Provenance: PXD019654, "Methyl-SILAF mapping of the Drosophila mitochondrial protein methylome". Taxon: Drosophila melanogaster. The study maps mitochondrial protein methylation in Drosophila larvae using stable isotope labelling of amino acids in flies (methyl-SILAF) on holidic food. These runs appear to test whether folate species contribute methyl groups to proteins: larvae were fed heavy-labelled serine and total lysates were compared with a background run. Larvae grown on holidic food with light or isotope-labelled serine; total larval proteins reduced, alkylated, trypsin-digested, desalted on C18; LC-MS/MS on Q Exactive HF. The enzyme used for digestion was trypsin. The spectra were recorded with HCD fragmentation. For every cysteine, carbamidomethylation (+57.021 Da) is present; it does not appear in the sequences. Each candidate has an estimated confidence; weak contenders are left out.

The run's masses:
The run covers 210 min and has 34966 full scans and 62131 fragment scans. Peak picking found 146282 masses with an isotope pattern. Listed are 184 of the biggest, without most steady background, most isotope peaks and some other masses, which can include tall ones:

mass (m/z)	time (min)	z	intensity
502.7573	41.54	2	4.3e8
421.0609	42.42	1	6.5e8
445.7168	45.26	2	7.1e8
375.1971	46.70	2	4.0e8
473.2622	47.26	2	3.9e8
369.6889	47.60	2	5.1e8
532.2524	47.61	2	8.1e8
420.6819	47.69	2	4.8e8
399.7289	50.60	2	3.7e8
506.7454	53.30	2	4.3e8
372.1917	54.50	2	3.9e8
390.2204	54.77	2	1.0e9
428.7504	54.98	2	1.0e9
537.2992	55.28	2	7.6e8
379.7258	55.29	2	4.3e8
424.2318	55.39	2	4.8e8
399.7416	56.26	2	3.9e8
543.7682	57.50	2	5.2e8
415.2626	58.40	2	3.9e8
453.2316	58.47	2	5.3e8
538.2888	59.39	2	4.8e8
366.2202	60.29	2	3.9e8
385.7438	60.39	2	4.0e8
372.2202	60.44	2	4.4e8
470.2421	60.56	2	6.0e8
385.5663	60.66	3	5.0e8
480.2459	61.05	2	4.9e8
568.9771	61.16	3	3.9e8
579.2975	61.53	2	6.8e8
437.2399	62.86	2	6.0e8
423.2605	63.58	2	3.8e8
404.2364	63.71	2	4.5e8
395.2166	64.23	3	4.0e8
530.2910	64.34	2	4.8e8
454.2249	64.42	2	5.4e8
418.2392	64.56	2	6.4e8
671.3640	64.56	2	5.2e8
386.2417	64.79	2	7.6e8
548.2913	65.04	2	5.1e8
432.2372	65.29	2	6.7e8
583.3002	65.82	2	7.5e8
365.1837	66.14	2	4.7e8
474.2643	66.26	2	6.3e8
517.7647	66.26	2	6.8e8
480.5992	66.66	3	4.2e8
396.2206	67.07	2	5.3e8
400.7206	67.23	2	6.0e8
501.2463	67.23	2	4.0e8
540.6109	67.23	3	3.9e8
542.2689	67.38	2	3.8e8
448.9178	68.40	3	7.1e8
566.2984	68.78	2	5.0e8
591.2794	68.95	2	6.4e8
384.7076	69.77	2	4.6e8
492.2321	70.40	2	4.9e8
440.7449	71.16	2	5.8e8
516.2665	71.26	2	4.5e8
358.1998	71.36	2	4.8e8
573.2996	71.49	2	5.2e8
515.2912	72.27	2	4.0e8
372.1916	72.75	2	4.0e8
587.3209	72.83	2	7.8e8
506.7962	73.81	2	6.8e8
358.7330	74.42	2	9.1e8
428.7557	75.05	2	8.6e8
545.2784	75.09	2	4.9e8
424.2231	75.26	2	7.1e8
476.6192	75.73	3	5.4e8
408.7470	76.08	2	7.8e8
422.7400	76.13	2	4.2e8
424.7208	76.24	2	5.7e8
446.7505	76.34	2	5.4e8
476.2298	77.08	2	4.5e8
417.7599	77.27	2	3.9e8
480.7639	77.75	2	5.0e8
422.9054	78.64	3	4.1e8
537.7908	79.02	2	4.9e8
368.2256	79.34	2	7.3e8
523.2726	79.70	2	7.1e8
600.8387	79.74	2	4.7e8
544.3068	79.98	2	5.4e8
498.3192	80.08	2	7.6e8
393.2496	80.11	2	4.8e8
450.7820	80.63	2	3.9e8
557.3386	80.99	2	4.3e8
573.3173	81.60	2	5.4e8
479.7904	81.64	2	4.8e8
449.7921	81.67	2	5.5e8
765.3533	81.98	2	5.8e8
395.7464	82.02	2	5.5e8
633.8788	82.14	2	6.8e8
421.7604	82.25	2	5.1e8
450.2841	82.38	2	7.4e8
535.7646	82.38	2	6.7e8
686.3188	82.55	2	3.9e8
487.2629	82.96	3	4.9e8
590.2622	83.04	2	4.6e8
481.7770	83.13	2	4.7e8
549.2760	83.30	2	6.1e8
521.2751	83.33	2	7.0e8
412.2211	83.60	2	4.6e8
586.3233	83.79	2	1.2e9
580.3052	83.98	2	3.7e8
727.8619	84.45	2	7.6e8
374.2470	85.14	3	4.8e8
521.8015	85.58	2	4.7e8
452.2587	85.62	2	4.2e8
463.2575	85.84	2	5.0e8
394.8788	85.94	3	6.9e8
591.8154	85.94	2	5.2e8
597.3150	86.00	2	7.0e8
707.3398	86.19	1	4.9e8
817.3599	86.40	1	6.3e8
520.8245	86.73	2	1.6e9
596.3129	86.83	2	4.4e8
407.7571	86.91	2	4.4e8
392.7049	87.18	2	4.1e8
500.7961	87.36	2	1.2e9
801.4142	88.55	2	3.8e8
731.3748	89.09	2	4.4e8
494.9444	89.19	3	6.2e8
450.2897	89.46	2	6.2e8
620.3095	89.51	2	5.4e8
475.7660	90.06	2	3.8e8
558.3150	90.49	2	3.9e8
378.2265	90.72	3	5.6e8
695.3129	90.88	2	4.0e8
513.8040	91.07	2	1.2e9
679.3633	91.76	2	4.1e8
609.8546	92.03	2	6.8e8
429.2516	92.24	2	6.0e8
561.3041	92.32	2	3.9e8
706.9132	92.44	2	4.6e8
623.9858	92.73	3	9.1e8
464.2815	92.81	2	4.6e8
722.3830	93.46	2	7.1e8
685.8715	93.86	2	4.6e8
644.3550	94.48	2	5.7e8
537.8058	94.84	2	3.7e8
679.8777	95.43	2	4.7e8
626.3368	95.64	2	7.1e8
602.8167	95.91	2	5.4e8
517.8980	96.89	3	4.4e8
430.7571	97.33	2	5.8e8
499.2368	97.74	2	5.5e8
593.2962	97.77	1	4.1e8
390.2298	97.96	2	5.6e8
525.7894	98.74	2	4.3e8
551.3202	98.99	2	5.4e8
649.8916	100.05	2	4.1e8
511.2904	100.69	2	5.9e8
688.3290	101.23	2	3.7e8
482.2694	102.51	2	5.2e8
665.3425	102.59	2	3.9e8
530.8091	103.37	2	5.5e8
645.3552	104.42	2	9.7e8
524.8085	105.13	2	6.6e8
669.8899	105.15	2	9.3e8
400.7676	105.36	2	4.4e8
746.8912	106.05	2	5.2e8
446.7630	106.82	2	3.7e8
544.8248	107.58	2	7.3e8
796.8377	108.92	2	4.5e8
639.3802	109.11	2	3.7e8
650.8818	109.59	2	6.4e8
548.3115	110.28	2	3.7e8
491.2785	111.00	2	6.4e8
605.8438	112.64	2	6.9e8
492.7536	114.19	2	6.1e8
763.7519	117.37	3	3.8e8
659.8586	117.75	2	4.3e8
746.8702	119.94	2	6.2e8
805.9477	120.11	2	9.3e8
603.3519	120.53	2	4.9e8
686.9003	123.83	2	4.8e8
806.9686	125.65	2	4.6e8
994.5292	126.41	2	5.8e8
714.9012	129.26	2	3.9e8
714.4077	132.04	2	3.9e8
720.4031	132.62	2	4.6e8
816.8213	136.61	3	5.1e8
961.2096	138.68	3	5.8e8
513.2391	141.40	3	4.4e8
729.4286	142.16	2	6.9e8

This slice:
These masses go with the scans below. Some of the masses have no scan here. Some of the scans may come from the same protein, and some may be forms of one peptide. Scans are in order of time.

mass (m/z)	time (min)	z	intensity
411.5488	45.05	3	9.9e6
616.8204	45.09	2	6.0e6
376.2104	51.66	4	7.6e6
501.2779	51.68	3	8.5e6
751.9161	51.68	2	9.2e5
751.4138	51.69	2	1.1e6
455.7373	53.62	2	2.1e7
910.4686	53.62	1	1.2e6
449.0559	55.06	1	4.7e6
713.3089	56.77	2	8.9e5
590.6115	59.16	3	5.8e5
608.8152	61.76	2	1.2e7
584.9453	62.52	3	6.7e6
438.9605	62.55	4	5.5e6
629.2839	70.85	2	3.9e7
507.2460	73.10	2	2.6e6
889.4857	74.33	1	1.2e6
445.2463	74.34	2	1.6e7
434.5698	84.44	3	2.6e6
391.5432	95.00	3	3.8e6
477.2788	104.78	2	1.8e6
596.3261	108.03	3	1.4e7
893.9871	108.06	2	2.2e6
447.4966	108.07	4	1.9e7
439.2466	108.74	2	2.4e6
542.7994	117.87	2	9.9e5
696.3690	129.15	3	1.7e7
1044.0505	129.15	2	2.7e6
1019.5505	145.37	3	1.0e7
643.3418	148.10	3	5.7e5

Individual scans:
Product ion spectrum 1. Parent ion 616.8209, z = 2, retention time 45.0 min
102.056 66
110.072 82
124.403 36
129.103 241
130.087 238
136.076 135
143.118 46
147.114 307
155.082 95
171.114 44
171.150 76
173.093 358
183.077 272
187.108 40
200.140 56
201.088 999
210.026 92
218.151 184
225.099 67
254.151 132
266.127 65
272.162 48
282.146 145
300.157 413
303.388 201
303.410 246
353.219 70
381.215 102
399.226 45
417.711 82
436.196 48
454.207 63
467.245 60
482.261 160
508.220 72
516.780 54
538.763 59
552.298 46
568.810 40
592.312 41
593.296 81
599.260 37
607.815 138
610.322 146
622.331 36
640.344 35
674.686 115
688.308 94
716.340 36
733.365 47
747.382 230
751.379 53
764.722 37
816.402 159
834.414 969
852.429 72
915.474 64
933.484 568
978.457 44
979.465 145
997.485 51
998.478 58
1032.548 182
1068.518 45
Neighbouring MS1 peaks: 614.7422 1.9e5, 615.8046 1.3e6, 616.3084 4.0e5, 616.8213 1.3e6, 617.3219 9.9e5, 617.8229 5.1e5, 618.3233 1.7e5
Candidate: EAVVSHQTYAK
Probability correct: 99%
From: Carnitine O-Acetyl-Transferase, isoform A (CRAT, Q9VI16)
Fragment annotation: {"b2": 201.088, "y7": 834.414, "y8": 933.484, "b3": 300.157, "a2": 173.093, "y1": 147.114, "b2-H2O": 183.077, "y1-H2O": 129.103, "y1-NH3": 130.087, "y6": 747.382, "y2": 218.151, "y9": 1032.548, "y4": 482.261, "y7-H2O": 816.402, "y5": 610.322, "b3-H2O": 282.146, "precursor-H2O++": 607.815, "imm(Y)": 136.076, "y3": 381.215, "y7++": 417.711, "imm(H)": 110.072, "y5-NH3": 593.296, "b8": 852.429, "internal SH": 225.099, "a1": 102.056, "internal HQ": 266.127, "y8-H2O": 915.474, "internal SHQT": 454.207, "y8++": 467.245, "y2-H2O": 200.140, "y9++": 516.780, "b7": 751.379, "b9-H2O": 997.485, "a3": 272.162, "b7-H2O": 733.365, "y10++": 552.298, "internal AV-CO": 143.118, "b10-H2O": 1068.518, "b4": 399.226, "internal AV": 171.114, "y5-H2O": 592.312, "internal VS": 187.108}

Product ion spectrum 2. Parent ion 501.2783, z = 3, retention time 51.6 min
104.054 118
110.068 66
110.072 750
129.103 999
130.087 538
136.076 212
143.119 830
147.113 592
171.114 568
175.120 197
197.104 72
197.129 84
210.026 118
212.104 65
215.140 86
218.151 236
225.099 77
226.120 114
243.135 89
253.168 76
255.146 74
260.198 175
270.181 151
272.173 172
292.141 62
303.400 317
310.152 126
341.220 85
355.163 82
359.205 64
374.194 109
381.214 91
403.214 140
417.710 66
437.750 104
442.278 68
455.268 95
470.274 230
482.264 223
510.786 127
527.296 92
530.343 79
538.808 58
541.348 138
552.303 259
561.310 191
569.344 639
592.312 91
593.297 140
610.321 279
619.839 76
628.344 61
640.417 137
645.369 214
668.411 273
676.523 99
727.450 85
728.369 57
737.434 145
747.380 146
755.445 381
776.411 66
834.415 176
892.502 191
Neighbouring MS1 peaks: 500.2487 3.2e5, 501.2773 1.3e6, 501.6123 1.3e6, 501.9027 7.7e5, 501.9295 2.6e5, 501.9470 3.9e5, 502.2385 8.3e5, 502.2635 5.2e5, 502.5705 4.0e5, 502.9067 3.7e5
Compared with scan 1, the neutral mass is about 269.19 Da heavier. The peaks in common include that scan's y2, y3, y4, y5, y6, y7, y7++ and y10++. Shifted by that mass: scan 1's b2 to 470.274 (b4 here), b3 to 569.344 (b5 here), b4 to 668.411 (b6 here).
Candidate: LREAVVSHQTYAK
Probability correct: 99%
From: Carnitine O-Acetyl-Transferase, isoform A (CRAT, Q9VI16)
Fragment annotation: {"y1-H2O": 129.103, "internal AV-CO": 143.119, "imm(H)": 110.072, "b5": 569.344, "y1": 147.113, "internal AV": 171.114, "y1-NH3": 130.087, "b7": 755.445, "y5": 610.321, "b6": 668.411, "y10++": 552.303, "y2": 218.151, "b4": 470.274, "y4": 482.264, "imm(Y)": 136.076, "b10++": 561.310, "b8": 892.502, "y7": 834.415, "internal AVV": 270.181, "y6": 747.380, "b7-H2O": 737.434, "y5-NH3": 593.297, "a5": 541.348, "a6": 640.417, "b9++": 510.786, "y6++": 374.194, "b8-H2O++": 437.750, "y5-H2O": 592.312, "y3": 381.214, "a7": 727.450, "internal SH": 225.099, "b2-NH3": 253.168, "internal SH-CO": 197.104, "a4": 442.278, "y7++": 417.710}

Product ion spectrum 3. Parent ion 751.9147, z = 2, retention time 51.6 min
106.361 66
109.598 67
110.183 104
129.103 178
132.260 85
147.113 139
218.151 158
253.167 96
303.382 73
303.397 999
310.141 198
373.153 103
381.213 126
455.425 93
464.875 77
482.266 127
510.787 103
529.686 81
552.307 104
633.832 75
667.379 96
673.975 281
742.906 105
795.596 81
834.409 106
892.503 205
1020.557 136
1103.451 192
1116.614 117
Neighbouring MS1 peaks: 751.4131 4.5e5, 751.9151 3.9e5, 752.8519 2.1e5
Candidate: LREAVVSHQTYAK isolated at M+1
Probability correct: 99%
From: Carnitine O-Acetyl-Transferase, isoform A (CRAT, Q9VI16)
Fragment annotation: {"b8": 892.503, "y1-H2O": 129.103, "y2": 218.151, "y1": 147.113, "b9": 1020.557, "y4": 482.266, "y3": 381.213, "y7": 834.409, "precursor-NH3++": 742.906, "b5-NH3": 552.307, "b9++": 510.787, "b2-NH3": 253.167, "b11-H2O++": 633.832}

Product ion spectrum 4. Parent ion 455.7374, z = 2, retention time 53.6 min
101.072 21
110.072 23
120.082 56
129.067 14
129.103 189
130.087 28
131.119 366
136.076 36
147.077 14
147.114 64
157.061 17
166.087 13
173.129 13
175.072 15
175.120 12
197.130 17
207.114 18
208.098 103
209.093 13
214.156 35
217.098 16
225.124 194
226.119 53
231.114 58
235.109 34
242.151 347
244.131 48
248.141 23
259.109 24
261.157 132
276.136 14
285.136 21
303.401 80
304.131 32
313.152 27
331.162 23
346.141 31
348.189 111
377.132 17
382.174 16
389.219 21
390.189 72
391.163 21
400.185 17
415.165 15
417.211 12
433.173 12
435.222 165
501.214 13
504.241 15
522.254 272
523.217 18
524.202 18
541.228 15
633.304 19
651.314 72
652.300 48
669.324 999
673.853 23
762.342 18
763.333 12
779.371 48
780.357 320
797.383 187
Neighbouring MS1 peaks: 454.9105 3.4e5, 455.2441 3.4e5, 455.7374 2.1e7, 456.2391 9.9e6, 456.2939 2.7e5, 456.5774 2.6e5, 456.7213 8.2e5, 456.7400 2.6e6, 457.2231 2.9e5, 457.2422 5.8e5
Candidate: IQFSSSNK
Probability correct: 99%
From: Carnitine O-Acetyl-Transferase, isoform A (CRAT, Q9VI16)
Fragment annotation: {"y6": 669.324, "b2": 242.151, "y7-NH3": 780.357, "y5": 522.254, "b2-NH3": 225.124, "y1-H2O": 129.103, "y7": 797.383, "y4": 435.222, "y2": 261.157, "y3": 348.189, "y7-H2O++": 390.189, "y6-H2O": 651.314, "y1": 147.114, "imm(F)": 120.082, "y7-H2O": 779.371, "y2-NH3": 244.131, "y6-NH3": 652.300, "a2": 214.156, "internal FS": 235.109, "y1-NH3": 130.087, "internal QF-CO": 248.141, "y3-NH3": 331.162, "imm(Q)": 101.072, "b3": 389.219, "internal FS-CO": 207.114, "internal SS-H2O": 157.061, "internal FS-H2O": 217.098, "internal SS": 175.072, "y5-H2O": 504.241, "internal QF": 276.136, "internal SS-CO": 147.077, "y4-H2O": 417.211}

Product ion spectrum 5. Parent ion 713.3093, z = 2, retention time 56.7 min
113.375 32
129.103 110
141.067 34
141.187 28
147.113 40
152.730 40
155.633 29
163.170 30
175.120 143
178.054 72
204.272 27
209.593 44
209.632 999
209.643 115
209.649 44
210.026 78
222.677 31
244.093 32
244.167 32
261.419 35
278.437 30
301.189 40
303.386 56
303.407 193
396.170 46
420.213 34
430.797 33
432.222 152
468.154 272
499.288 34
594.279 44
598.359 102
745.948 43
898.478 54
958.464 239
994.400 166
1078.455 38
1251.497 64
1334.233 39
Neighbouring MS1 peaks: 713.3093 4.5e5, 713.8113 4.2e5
Candidate: unidentified

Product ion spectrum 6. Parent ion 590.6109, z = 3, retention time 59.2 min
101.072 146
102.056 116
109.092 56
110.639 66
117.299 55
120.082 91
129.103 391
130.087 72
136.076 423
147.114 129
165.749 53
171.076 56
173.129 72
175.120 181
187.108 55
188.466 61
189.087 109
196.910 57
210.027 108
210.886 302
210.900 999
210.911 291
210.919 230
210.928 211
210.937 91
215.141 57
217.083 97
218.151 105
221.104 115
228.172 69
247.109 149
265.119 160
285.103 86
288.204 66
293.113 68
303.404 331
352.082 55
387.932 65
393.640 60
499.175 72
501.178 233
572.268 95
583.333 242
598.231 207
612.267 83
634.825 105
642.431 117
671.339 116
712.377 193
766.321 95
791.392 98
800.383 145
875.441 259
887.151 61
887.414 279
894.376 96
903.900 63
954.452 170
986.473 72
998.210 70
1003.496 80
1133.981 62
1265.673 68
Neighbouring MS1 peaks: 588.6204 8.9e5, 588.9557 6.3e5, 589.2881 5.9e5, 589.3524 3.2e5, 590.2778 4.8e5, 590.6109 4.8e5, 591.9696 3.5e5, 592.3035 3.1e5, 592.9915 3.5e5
Candidate: M(+15.99)HSEPPAQYESAHLR isolated at M+1
Probability correct: 98%
From: Carnitine O-Acetyl-Transferase, isoform A (CRAT, Q9VI16)
Fragment annotation: {"imm(Y)": 136.076, "y7": 875.441, "y5": 583.333, "b4": 501.178, "b5": 598.231, "y6": 712.377, "y1": 175.120, "imm(Q)": 101.072, "imm(E)": 102.056, "b2-CH4SO": 221.104, "y11++": 634.825, "b8": 894.376, "b7": 766.321, "b2": 285.103, "y8": 1003.496, "y8-NH3": 986.473, "y2": 288.204}

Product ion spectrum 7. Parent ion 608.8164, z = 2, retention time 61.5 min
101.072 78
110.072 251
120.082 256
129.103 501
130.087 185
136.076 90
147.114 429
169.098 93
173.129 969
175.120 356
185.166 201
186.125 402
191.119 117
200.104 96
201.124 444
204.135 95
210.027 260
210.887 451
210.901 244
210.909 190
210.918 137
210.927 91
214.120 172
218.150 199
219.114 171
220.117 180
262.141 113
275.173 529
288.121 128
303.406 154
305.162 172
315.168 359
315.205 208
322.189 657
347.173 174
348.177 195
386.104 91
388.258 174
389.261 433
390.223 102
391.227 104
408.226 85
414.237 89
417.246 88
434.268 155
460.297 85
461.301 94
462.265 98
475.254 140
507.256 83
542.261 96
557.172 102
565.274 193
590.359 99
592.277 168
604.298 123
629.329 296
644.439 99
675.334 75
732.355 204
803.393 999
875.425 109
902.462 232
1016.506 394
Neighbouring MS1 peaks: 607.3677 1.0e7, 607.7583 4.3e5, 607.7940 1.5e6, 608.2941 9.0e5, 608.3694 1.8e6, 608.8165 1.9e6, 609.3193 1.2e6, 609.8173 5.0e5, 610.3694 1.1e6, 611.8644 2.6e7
Candidate: SLNVAQENVDK
Probability correct: 99%
From: Carnitine O-Acetyl-Transferase, isoform A (CRAT, Q9VI16)
Fragment annotation: {"y7": 803.393, "a2": 173.129, "y1-H2O": 129.103, "b2": 201.124, "y1": 147.114, "y9": 1016.506, "b3": 315.168, "y8": 902.462, "y6": 732.355, "y1-NH3": 130.087, "y4": 475.254, "y5": 604.298, "y2": 262.141, "b4": 414.237, "imm(Q)": 101.072}

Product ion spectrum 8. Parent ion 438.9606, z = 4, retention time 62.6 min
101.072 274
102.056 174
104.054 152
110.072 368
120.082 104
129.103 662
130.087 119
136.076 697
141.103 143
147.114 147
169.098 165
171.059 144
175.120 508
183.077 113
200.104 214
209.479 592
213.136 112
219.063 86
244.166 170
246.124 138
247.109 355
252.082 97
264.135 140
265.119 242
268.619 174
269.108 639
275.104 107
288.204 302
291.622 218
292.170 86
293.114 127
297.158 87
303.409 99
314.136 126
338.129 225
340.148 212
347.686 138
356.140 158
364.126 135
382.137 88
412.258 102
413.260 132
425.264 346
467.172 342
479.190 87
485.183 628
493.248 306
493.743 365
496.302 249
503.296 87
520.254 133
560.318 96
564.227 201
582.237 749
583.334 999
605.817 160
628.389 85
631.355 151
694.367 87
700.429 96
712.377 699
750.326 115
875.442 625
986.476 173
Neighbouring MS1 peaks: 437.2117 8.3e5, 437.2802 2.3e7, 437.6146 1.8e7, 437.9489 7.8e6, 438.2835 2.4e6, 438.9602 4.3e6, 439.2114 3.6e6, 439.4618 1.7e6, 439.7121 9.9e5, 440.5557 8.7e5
Candidate: MHSEPPAQYESAHLR
Probability correct: 99%
From: Carnitine O-Acetyl-Transferase, isoform A (CRAT, Q9VI16)
Fragment annotation: {"y5": 583.334, "b5": 582.237, "y6": 712.377, "imm(Y)": 136.076, "b2": 269.108, "b4": 485.183, "y7": 875.442, "y1": 175.120, "imm(H)": 110.072, "y8-NH3++": 493.743, "y3": 425.264, "b4-H2O": 467.172, "y8-H2O++": 493.248, "y2": 288.204, "imm(Q)": 101.072, "y4": 496.302, "internal YE-CO": 265.119, "b3-H2O": 338.129, "b5++": 291.622, "internal AQ": 200.104, "b6++": 340.148, "b5-H2O": 564.227, "imm(E)": 102.056, "y8-NH3": 986.476, "internal PA": 169.098, "b3": 356.140, "imm(M)": 104.054, "internal PA-CO": 141.103, "y6-H2O++": 347.686, "internal YE": 293.114, "internal SEP": 314.136, "b7": 750.326, "y3++": 213.136, "internal YE-H2O": 275.104, "y6-H2O": 694.367, "internal PAQ": 297.158, "y5++": 292.170}

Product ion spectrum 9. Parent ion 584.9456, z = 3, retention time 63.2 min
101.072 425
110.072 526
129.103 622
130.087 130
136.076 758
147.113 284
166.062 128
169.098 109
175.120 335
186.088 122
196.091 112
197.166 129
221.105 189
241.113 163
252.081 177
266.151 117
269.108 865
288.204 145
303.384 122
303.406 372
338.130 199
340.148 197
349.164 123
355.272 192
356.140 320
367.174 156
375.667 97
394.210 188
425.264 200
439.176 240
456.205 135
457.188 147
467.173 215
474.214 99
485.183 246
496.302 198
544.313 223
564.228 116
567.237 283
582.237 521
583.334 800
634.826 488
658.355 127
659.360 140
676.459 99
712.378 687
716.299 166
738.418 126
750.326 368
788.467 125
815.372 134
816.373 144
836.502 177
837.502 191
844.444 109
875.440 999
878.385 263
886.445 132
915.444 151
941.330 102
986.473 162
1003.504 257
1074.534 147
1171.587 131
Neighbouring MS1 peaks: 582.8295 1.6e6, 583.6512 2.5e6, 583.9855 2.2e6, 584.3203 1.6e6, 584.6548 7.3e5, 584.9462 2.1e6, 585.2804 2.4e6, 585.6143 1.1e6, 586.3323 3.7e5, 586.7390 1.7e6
Same neutral mass as scan 8, at another charge. Recurring here: that scan's b7, y1, y2, y3, y4, y5, y6 and y7.
Candidate: MHSEPPAQYESAHLR
Probability correct: 99%
From: Carnitine O-Acetyl-Transferase, isoform A (CRAT, Q9VI16)
Fragment annotation: {"y7": 875.440, "b2": 269.108, "y5": 583.334, "imm(Y)": 136.076, "y6": 712.378, "imm(H)": 110.072, "b5": 582.237, "y11++": 634.826, "imm(Q)": 101.072, "b7": 750.326, "y1": 175.120, "b3": 356.140, "b8": 878.385, "y8": 1003.504, "b4": 485.183, "b4-H2O": 467.173, "y3": 425.264, "b3-H2O": 338.130, "y4": 496.302, "b6++": 340.148, "internal PPAQ": 394.210, "a2": 241.113, "y8-NH3": 986.473, "y9": 1074.534, "a4": 457.188, "y2": 288.204, "y10": 1171.587, "internal PPA": 266.151, "b5-H2O": 564.228, "internal PA": 169.098, "b7++": 375.667}

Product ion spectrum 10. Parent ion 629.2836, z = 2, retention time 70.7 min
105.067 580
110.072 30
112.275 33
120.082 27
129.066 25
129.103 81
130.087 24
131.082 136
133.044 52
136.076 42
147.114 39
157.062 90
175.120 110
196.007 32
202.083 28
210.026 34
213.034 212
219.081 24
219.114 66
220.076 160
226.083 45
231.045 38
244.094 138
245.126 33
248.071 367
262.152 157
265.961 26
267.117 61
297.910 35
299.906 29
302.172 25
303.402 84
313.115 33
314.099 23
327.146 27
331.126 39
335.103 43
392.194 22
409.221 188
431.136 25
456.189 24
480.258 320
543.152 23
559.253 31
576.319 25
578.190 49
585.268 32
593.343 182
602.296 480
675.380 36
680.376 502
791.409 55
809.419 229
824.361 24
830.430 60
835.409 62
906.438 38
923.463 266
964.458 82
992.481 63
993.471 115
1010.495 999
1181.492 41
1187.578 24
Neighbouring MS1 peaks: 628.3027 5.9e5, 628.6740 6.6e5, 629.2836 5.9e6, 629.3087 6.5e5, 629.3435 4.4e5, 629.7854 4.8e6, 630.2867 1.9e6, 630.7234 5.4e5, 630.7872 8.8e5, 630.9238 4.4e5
Candidate: SCSNESLAFSR
Probability correct: 99%
From: Carnitine O-Acetyl-Transferase, isoform A (CRAT, Q9VI16)
Fragment annotation: {"y9": 1010.495, "y6": 680.376, "b2": 248.071, "y4": 480.258, "y8": 923.463, "y7": 809.419, "y3": 409.221, "y5": 593.343, "a2": 220.076, "y2": 262.152, "internal NE": 244.094, "y9-NH3": 993.471, "y1": 175.120, "internal AF": 219.114, "y9-H2O": 992.481, "y7-H2O": 791.409, "imm(C(cam))": 133.044, "b5": 578.190, "internal NE-H2O": 226.083, "b3": 335.103, "internal SNE": 331.126, "y8-NH3": 906.438, "y2-NH3": 245.126, "internal SNE-H2O": 313.115, "internal SN": 202.083, "imm(F)": 120.082, "y5-NH3": 576.319, "b4-H2O": 431.136, "y3-NH3": 392.194}

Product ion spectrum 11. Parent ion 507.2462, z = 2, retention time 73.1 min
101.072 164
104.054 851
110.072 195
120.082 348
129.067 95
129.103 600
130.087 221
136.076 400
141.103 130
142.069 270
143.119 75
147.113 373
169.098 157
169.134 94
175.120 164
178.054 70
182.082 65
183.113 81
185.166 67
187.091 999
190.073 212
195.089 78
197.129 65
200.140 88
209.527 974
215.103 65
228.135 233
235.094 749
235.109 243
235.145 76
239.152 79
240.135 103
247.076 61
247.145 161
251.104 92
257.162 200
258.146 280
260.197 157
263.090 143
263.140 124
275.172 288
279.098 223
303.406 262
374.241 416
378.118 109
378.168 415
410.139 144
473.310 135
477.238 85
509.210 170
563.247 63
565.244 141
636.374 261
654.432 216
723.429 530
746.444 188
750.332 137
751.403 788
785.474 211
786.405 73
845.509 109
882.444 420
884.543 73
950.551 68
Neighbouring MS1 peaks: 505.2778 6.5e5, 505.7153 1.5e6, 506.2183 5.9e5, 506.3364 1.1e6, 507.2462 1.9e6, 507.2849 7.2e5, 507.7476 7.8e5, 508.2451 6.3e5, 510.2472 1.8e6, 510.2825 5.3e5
Candidate: MMDYVVQK
Probability correct: 99%
From: Carnitine O-Acetyl-Transferase, isoform A (CRAT, Q9VI16)
Fragment annotation: {"imm(M)": 104.054, "y6": 751.403, "a2": 235.094, "y1-H2O": 129.103, "y7": 882.444, "y3": 374.241, "internal DYV": 378.168, "imm(Y)": 136.076, "y1": 147.113, "y2": 275.172, "y2-NH3": 258.146, "y5": 636.374, "y1-NH3": 130.087, "y2-H2O": 257.162, "internal MDYV": 509.210, "imm(Q)": 101.072, "internal MDY": 410.139, "b2": 263.090, "y4": 473.310, "b3": 378.118, "internal DYVV": 477.238}

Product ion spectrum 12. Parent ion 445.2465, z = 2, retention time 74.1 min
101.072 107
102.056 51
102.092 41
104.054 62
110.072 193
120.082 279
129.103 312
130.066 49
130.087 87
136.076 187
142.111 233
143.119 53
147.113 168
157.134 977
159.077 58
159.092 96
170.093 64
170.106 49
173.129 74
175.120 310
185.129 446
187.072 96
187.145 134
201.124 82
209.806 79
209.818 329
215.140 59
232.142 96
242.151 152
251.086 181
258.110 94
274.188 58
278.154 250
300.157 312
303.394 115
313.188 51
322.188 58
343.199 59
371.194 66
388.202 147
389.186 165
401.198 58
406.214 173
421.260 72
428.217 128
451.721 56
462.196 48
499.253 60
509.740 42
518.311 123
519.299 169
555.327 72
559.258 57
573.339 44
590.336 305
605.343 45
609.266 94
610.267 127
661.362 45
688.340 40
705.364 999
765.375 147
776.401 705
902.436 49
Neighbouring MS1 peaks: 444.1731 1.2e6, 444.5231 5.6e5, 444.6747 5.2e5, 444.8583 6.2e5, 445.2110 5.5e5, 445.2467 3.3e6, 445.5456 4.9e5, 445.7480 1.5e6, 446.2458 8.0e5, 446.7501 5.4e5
Candidate: LADALQMK
Probability correct: 99%
From: Carnitine O-Acetyl-Transferase, isoform A (CRAT, Q9VI16)
Fragment annotation: {"y6": 705.364, "a2": 157.134, "y7": 776.401, "b2": 185.129, "y1-H2O": 129.103, "b3": 300.157, "y5": 590.336, "y2": 278.154, "y3": 406.214, "y4": 519.299, "y1": 147.113, "y3-NH3": 389.186, "internal LQ": 242.151, "y3-H2O": 388.202, "internal DALQ": 428.217, "imm(Q)": 101.072, "internal AD": 187.072, "internal ADA": 258.110, "y1-NH3": 130.087, "b4": 371.194, "imm(M)": 104.054, "a4": 343.199, "internal AD-CO": 159.077, "internal ALQ": 313.188, "y6-NH3": 688.340}
Probable second peptide in the scan: NMSVHCSPVFR (3+), giving y1 175.120, y2 322.188, y3 421.260, y4 518.311, y5 605.343, y6 765.375, y7 902.436

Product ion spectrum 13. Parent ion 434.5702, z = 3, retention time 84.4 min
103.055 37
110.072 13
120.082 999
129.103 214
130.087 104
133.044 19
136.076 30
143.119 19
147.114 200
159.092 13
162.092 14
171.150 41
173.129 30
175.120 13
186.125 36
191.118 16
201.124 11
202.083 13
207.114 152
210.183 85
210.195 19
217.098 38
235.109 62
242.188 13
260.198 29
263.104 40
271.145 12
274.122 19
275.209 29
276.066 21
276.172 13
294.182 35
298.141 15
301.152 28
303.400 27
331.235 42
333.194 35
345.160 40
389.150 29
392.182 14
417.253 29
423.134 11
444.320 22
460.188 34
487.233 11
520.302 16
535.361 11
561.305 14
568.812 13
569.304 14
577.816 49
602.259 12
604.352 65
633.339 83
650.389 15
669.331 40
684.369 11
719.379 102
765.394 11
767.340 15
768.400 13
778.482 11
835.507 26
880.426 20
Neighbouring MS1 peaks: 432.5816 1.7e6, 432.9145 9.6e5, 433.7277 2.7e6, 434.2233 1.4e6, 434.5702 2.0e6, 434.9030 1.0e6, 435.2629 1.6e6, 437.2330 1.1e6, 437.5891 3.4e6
Candidate: FN(+0.98)GFGKDFIKK
Probability correct: 99%
From: Carnitine O-Acetyl-Transferase, isoform A (CRAT, Q9VI16)
Fragment annotation: {"imm(F)": 120.082, "y1-H2O": 129.103, "y1": 147.114, "y1-NH3": 130.087, "a2": 235.109, "y10++": 577.816, "b2": 263.104, "internal GK": 186.125, "internal FGK": 333.194, "y2": 275.209, "internal GKD": 301.152, "y7": 835.507, "y9++": 520.302, "y5": 650.389, "b7": 767.340, "y10-NH3++": 569.304, "internal IK": 242.188, "y10-H2O++": 568.812, "y4": 535.361, "y6": 778.482}

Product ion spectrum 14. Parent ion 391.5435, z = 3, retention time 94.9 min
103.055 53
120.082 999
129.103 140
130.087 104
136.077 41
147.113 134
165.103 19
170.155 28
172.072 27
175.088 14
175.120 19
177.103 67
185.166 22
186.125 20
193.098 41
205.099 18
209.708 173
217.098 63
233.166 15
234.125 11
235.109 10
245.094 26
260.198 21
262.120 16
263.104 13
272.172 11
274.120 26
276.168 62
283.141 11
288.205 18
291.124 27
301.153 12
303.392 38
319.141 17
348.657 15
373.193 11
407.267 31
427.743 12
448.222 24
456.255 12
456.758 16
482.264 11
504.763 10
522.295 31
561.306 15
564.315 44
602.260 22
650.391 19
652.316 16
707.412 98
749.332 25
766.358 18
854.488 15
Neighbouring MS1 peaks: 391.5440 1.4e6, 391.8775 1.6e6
Candidate: FNGFGKDFIK
Probability correct: 99%
From: Carnitine O-Acetyl-Transferase, isoform A (CRAT, Q9VI16)
Fragment annotation: {"imm(F)": 120.082, "y1-H2O": 129.103, "y1": 147.113, "y1-NH3": 130.087, "y6": 707.412, "internal GF-CO": 177.103, "y4": 522.295, "y3": 407.267, "internal NG": 172.072, "b2-NH3": 245.094, "b7-NH3": 749.332, "internal FGKD": 448.222, "y2": 260.198, "internal GK": 186.125, "y5": 650.391, "b7": 766.358, "internal GF": 205.099, "b3": 319.141, "b2": 262.120, "y7": 854.488, "internal DF": 263.104, "y8++": 456.255, "y7++": 427.743, "internal GKD": 301.153, "a2": 234.125, "internal DF-CO": 235.109, "y9-NH3++": 504.763}

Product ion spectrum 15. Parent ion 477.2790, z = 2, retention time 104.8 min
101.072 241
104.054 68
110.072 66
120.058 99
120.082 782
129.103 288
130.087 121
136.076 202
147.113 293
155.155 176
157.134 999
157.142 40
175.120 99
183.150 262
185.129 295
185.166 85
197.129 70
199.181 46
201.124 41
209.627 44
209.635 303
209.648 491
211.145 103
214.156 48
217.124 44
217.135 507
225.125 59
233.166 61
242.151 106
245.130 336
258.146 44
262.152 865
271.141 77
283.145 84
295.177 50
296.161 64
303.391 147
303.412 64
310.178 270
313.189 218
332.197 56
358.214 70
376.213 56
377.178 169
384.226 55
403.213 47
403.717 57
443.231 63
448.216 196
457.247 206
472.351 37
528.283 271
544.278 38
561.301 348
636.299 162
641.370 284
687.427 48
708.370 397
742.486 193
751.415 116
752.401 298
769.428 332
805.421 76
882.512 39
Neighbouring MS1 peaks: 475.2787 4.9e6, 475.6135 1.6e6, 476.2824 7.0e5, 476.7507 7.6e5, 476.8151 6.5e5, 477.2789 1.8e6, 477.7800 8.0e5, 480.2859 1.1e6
Candidate: ALQLAFYK
Probability correct: 99%
From: Carnitine O-Acetyl-Transferase, isoform A (CRAT, Q9VI16)
Fragment annotation: {"a2": 157.134, "imm(F)": 120.082, "y6": 769.428, "y6-NH3": 752.401, "b2": 185.129, "y1": 147.113, "y1-H2O": 129.103, "y5": 641.370, "y4": 528.283, "y2": 310.178, "imm(Q)": 101.072, "b3": 313.189, "y3": 457.247, "imm(Y)": 136.076, "y1-NH3": 130.087, "b3-NH3": 296.161, "internal LAF": 332.197, "b3-H2O": 295.177, "y7": 882.512}

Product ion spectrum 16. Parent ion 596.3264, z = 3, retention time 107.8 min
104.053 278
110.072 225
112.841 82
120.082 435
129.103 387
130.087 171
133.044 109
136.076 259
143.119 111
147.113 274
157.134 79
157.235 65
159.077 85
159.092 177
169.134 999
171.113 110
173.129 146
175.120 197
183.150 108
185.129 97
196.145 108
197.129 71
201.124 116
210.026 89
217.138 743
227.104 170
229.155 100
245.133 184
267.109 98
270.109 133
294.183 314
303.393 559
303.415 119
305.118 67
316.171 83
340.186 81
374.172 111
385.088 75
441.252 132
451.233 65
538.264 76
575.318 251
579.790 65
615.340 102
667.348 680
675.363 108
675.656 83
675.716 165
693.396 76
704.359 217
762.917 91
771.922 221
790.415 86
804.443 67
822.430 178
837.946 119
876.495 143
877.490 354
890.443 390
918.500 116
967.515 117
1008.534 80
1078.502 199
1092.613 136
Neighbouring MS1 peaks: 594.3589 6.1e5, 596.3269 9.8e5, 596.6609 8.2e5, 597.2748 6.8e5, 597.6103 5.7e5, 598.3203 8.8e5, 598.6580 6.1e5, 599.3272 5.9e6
Candidate: LMALEHSKPIPEFFK
Probability correct: 99%
From: Carnitine O-Acetyl-Transferase, isoform A (CRAT, Q9VI16)
Fragment annotation: {"a2": 217.138, "y5": 667.348, "imm(F)": 120.082, "y1-H2O": 129.103, "y7": 877.490, "y2": 294.183, "imm(M)": 104.053, "y1": 147.113, "imm(H)": 110.072, "y13++": 771.922, "b2": 245.133, "y1-NH3": 130.087, "y9": 1092.613, "y3": 441.252, "internal PEF": 374.172, "y10++": 615.340, "y13-H2O++": 762.917, "b3": 316.171, "internal IPE": 340.186, "internal ALEH": 451.233}

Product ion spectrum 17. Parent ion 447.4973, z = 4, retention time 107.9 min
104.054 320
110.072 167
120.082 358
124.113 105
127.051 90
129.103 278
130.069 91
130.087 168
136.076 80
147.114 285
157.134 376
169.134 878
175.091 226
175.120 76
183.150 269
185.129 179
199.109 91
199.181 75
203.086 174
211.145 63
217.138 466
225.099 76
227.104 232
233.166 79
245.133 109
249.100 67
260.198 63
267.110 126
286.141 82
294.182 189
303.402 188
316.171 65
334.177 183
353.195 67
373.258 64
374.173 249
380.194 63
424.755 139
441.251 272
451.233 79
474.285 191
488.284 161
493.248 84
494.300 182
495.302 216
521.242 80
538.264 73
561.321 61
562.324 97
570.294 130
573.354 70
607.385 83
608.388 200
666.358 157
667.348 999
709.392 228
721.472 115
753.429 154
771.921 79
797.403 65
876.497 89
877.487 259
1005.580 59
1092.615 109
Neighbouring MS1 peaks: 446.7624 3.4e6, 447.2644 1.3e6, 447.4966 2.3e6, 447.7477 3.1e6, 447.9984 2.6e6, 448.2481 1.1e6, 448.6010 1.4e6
Same neutral mass as scan 16, in a different charge state and at about the same time. Recurring here: scan 16's b3, y1, y2, y3, y5, y7, y9 and y13++.
Candidate: LMALEHSKPIPEFFK
Probability correct: 99%
From: Carnitine O-Acetyl-Transferase, isoform A (CRAT, Q9VI16)
Fragment annotation: {"y5": 667.348, "a2": 217.138, "imm(F)": 120.082, "imm(M)": 104.054, "y1": 147.114, "y1-H2O": 129.103, "y3": 441.251, "y7": 877.487, "internal PEF": 374.173, "y2": 294.182, "y5++": 334.177, "y1-NH3": 130.087, "imm(H)": 110.072, "y4": 570.294, "y9": 1092.615, "b2": 245.133, "internal PEFF": 521.242, "y13++": 771.921, "internal ALEH": 451.233, "internal HSK": 353.195, "b3": 316.171, "internal LEH": 380.194, "y8": 1005.580}

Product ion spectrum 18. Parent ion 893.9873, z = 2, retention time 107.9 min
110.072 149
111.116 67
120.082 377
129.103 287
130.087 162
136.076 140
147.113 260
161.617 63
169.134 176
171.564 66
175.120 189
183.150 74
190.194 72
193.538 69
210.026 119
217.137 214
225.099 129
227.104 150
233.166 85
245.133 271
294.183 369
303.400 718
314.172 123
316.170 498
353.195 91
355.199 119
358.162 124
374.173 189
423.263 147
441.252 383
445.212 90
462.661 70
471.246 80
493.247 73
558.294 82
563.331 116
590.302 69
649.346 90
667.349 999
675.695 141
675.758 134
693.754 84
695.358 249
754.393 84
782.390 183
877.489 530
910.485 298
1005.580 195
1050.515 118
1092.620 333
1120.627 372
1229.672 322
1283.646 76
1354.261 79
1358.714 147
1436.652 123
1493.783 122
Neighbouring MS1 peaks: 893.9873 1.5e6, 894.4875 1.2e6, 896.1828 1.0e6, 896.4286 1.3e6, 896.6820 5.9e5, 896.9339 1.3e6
Same neutral mass as scan 17, at another charge and at about the same time. Recurring here: scan 17's b3, y1, y2, y3, y5, y7, y8 and y9.
Candidate: LMALEHSKPIPEFFK
Probability correct: 99%
From: Carnitine O-Acetyl-Transferase, isoform A (CRAT, Q9VI16)
Fragment annotation: {"y5": 667.349, "y7": 877.489, "b3": 316.170, "y3": 441.252, "imm(F)": 120.082, "b10": 1120.627, "y2": 294.183, "y9": 1092.620, "y10": 1229.672, "b8": 910.485, "y1-H2O": 129.103, "b2": 245.133, "y1": 147.113, "b6": 695.358, "a2": 217.137, "y8": 1005.580, "internal PEF": 374.173, "b7": 782.390, "y1-NH3": 130.087, "internal PE": 227.104, "imm(H)": 110.072, "y11": 1358.714, "internal HS": 225.099, "internal ALE": 314.172, "b13": 1493.783, "internal HSK": 353.195, "internal MALE": 445.212, "a7": 754.393, "b5": 558.294}

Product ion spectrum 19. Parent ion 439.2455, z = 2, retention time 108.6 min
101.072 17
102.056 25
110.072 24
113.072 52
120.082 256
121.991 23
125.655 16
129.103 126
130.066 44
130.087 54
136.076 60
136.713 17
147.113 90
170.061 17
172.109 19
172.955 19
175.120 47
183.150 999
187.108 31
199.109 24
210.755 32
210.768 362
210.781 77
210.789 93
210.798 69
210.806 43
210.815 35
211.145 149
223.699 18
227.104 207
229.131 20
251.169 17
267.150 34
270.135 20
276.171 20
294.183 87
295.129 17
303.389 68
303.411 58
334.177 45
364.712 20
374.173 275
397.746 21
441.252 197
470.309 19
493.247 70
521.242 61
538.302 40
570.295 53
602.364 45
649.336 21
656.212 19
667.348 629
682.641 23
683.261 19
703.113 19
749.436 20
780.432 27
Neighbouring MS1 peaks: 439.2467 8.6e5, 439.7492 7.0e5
Against scan 16, this peptide measures about 909.48 Da lighter. The peaks in common include scan 16's y1, y2, y3 and y5.
Candidate: PIPEFFK
Probability correct: 99%
From: Carnitine O-Acetyl-Transferase, isoform A (CRAT, Q9VI16)
Fragment annotation: {"a2": 183.150, "y5": 667.348, "internal PEF": 374.173, "imm(F)": 120.082, "internal PE": 227.104, "y3": 441.252, "b2": 211.145, "y1-H2O": 129.103, "y1": 147.113, "y2": 294.183, "internal PEFF": 521.242, "y1-NH3": 130.087, "y4": 570.295, "y5++": 334.177, "y6": 780.432, "imm(E)": 102.056, "internal PE-CO": 199.109, "y5-H2O": 649.336, "y2-H2O": 276.171}

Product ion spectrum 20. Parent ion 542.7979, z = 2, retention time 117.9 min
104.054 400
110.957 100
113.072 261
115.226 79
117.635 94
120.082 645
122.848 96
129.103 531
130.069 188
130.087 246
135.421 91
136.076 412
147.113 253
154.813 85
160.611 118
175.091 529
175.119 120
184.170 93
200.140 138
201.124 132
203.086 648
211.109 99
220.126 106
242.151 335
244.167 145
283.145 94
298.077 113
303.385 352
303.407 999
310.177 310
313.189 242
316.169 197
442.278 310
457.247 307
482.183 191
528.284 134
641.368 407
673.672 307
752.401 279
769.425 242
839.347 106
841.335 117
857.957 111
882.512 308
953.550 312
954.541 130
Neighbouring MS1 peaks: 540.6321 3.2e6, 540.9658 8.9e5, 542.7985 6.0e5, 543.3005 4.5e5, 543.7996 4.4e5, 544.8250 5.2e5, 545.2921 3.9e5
Against scan 15, this peptide measures about 131.04 Da heavier. Recurring here: scan 15's y1, y2, y3, y4, y5, y6 and y7. Moved by the same mass: scan 15's b2 to 316.169 (b3 here).
Candidate: MALQLAFYK
Probability correct: 99%
From: Carnitine O-Acetyl-Transferase, isoform A (CRAT, Q9VI16)
Fragment annotation: {"b2": 203.086, "imm(F)": 120.082, "y1-H2O": 129.103, "a2": 175.091, "imm(Y)": 136.076, "y5": 641.368, "imm(M)": 104.054, "internal LQ": 242.151, "y8": 953.550, "y2": 310.177, "y7": 882.512, "y3": 457.247, "y6-NH3": 752.401, "y1": 147.113, "y1-NH3": 130.087, "y6": 769.425, "internal ALQ": 313.189, "b3": 316.169, "y4": 528.284}

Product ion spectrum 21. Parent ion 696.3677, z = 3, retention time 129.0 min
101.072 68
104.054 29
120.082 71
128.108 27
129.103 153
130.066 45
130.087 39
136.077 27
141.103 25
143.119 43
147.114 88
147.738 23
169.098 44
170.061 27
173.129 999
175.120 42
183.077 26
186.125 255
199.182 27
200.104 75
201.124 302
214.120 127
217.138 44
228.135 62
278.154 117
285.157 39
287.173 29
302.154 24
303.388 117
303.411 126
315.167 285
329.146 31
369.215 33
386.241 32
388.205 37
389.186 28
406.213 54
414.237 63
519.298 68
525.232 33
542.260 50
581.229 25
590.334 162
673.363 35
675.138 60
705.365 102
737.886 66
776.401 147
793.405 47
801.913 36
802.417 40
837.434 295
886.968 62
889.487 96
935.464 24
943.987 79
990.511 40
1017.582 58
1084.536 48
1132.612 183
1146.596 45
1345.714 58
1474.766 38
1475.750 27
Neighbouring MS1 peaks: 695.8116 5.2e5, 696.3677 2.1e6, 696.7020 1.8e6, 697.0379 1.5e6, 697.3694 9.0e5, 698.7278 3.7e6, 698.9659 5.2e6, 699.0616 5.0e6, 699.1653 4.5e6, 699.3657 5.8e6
Compared with scan 7, this peptide measures about 870.46 Da heavier. Recurring here: scan 7's b2, b3, b4 and y1. Moved by the same mass: that scan's y2 to 1132.612 (y10 here), y4 to 1345.714 (y12 here), y5 to 1474.766 (y13 here).
Candidate: SLNVAQENVDKLADALQMK
Probability correct: 99%
From: Carnitine O-Acetyl-Transferase, isoform A (CRAT, Q9VI16)
Fragment annotation: {"a2": 173.129, "b2": 201.124, "y15++": 837.434, "b3": 315.167, "internal NV-CO": 186.125, "y10": 1132.612, "y5": 590.334, "y1-H2O": 129.103, "y7": 776.401, "internal NV": 214.120, "y2": 278.154, "y6": 705.365, "y8": 889.487, "y1": 147.114, "y17++": 943.987, "internal AQ": 200.104, "imm(Q)": 101.072, "y4": 519.298, "y13++": 737.886, "b4": 414.237, "y16++": 886.968, "internal LN": 228.135, "y12": 1345.714, "y9": 1017.582, "y3": 406.213, "y14-NH3++": 793.405, "y14++ 13C": 802.417, "y1-NH3": 130.087, "internal NVA": 285.157, "y13": 1474.766, "y3-H2O": 388.205, "y14++": 801.913, "y12++": 673.363, "a4": 386.241, "internal AQE": 329.146, "a3": 287.173, "imm(M)": 104.054, "y3-NH3": 389.186}

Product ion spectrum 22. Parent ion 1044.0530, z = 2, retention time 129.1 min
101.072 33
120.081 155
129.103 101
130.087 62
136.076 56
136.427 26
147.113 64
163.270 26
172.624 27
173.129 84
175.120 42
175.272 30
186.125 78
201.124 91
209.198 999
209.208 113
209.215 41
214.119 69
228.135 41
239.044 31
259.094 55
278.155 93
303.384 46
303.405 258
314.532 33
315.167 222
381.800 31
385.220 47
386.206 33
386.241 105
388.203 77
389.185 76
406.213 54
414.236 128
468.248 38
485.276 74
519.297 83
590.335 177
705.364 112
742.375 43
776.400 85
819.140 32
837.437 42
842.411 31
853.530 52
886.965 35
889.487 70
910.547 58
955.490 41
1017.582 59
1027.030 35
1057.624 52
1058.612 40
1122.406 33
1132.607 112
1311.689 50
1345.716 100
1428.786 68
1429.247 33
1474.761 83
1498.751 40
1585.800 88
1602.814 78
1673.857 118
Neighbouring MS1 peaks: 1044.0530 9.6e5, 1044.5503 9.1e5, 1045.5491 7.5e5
The same neutral mass as scan 21, at another charge and at about the same time. Shared peaks include scan 21's y7, y8, y9, y10, y12, y13, y15++ and y16++.
Candidate: SLNVAQENVDKLADALQMK
Probability correct: 99%
From: Carnitine O-Acetyl-Transferase, isoform A (CRAT, Q9VI16)
Fragment annotation: {"b3": 315.167, "y5": 590.335, "b4": 414.236, "y15": 1673.857, "y10": 1132.607, "y6": 705.364, "a4": 386.241, "y1-H2O": 129.103, "y12": 1345.716, "y2": 278.155, "b2": 201.124, "y14-NH3": 1585.800, "y7": 776.400, "a2": 173.129, "y13": 1474.761, "y4": 519.297, "y14": 1602.814, "internal NV-CO": 186.125, "y3-H2O": 388.203, "y3-NH3": 389.185, "b5": 485.276, "y8": 889.487, "internal NV": 214.119, "y1": 147.113, "y1-NH3": 130.087, "y9": 1017.582, "y3": 406.213, "b12": 1311.689, "b7": 742.375, "y15++": 837.437, "b9": 955.490, "internal LN": 228.135, "b5-NH3": 468.248, "y16++": 886.965, "imm(Q)": 101.072}

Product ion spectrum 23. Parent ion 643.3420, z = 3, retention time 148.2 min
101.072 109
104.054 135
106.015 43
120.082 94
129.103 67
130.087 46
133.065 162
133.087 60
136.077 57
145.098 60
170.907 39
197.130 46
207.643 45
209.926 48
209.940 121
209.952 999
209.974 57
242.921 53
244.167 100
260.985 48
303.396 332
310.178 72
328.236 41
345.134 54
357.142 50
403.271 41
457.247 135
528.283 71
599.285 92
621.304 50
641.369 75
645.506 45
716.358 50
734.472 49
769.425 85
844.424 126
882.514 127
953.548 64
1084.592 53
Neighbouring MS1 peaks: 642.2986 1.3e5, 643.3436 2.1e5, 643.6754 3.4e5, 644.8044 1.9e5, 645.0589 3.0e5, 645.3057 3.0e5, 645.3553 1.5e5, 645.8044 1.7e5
Relative to scan 20, this peptide measures about 843.42 Da heavier. Recurring here: that scan's y2, y3, y4, y5, y6, y7 and y8.
Candidate: LGPDSFVQMALQLAFYK
Probability correct: 99%
From: Carnitine O-Acetyl-Transferase, isoform A (CRAT, Q9VI16)
Fragment annotation: {"y3": 457.247, "imm(M)": 104.054, "y7": 882.514, "b8": 844.424, "imm(Q)": 101.072, "imm(F)": 120.082, "b6-H2O": 599.285, "y6": 769.425, "y5": 641.369, "y2": 310.178, "y4": 528.283, "y1-H2O": 129.103, "y8": 953.548, "imm(Y)": 136.077, "y9": 1084.592, "internal GPDS": 357.142, "b7": 716.358, "y1-NH3": 130.087}

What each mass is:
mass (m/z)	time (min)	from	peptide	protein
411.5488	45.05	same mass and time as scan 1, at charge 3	EAVVSHQTYAK	CRAT
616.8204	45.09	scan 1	EAVVSHQTYAK	CRAT
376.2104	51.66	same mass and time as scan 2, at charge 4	LREAVVSHQTYAK	CRAT
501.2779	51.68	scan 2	LREAVVSHQTYAK	CRAT
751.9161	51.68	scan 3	LREAVVSHQTYAK isolated at M+1	CRAT
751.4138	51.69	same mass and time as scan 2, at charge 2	LREAVVSHQTYAK	CRAT
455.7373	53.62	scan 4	IQFSSSNK	CRAT
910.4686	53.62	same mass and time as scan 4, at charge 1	IQFSSSNK	CRAT
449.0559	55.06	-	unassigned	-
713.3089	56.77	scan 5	unassigned	-
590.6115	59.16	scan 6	M(+15.99)HSEPPAQYESAHLR isolated at M+1	CRAT
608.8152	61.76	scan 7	SLNVAQENVDK	CRAT
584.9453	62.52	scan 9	MHSEPPAQYESAHLR	CRAT
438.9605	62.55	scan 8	MHSEPPAQYESAHLR	CRAT
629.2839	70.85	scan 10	SCSNESLAFSR	CRAT
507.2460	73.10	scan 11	MMDYVVQK	CRAT
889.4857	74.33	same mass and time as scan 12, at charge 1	LADALQMK	CRAT
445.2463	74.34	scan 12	LADALQMK	CRAT
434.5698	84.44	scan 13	FN(+0.98)GFGKDFIKK	CRAT
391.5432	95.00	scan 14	FNGFGKDFIK	CRAT
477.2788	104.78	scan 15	ALQLAFYK	CRAT
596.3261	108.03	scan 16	LMALEHSKPIPEFFK	CRAT
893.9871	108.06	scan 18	LMALEHSKPIPEFFK	CRAT
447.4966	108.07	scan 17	LMALEHSKPIPEFFK	CRAT
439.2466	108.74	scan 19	PIPEFFK	CRAT
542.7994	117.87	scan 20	MALQLAFYK	CRAT
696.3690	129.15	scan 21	SLNVAQENVDKLADALQMK	CRAT
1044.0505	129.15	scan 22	SLNVAQENVDKLADALQMK	CRAT
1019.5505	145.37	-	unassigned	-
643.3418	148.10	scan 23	LGPDSFVQMALQLAFYK	CRAT

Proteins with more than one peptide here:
- Scans 1, 2, 3, 4, 6, 7, 8, 9, 10, 11, 12, 13, 14, 15, 16, 17, 18, 19, 20, 21, 22 and 23: 16 peptides of Carnitine O-Acetyl-Transferase, isoform A (CRAT, Q9VI16). These scans cover residues 385-392, 413-420, 425-443, 447-457, 460-491, 503-513, 529-541 and 558-572 of its 662 residues.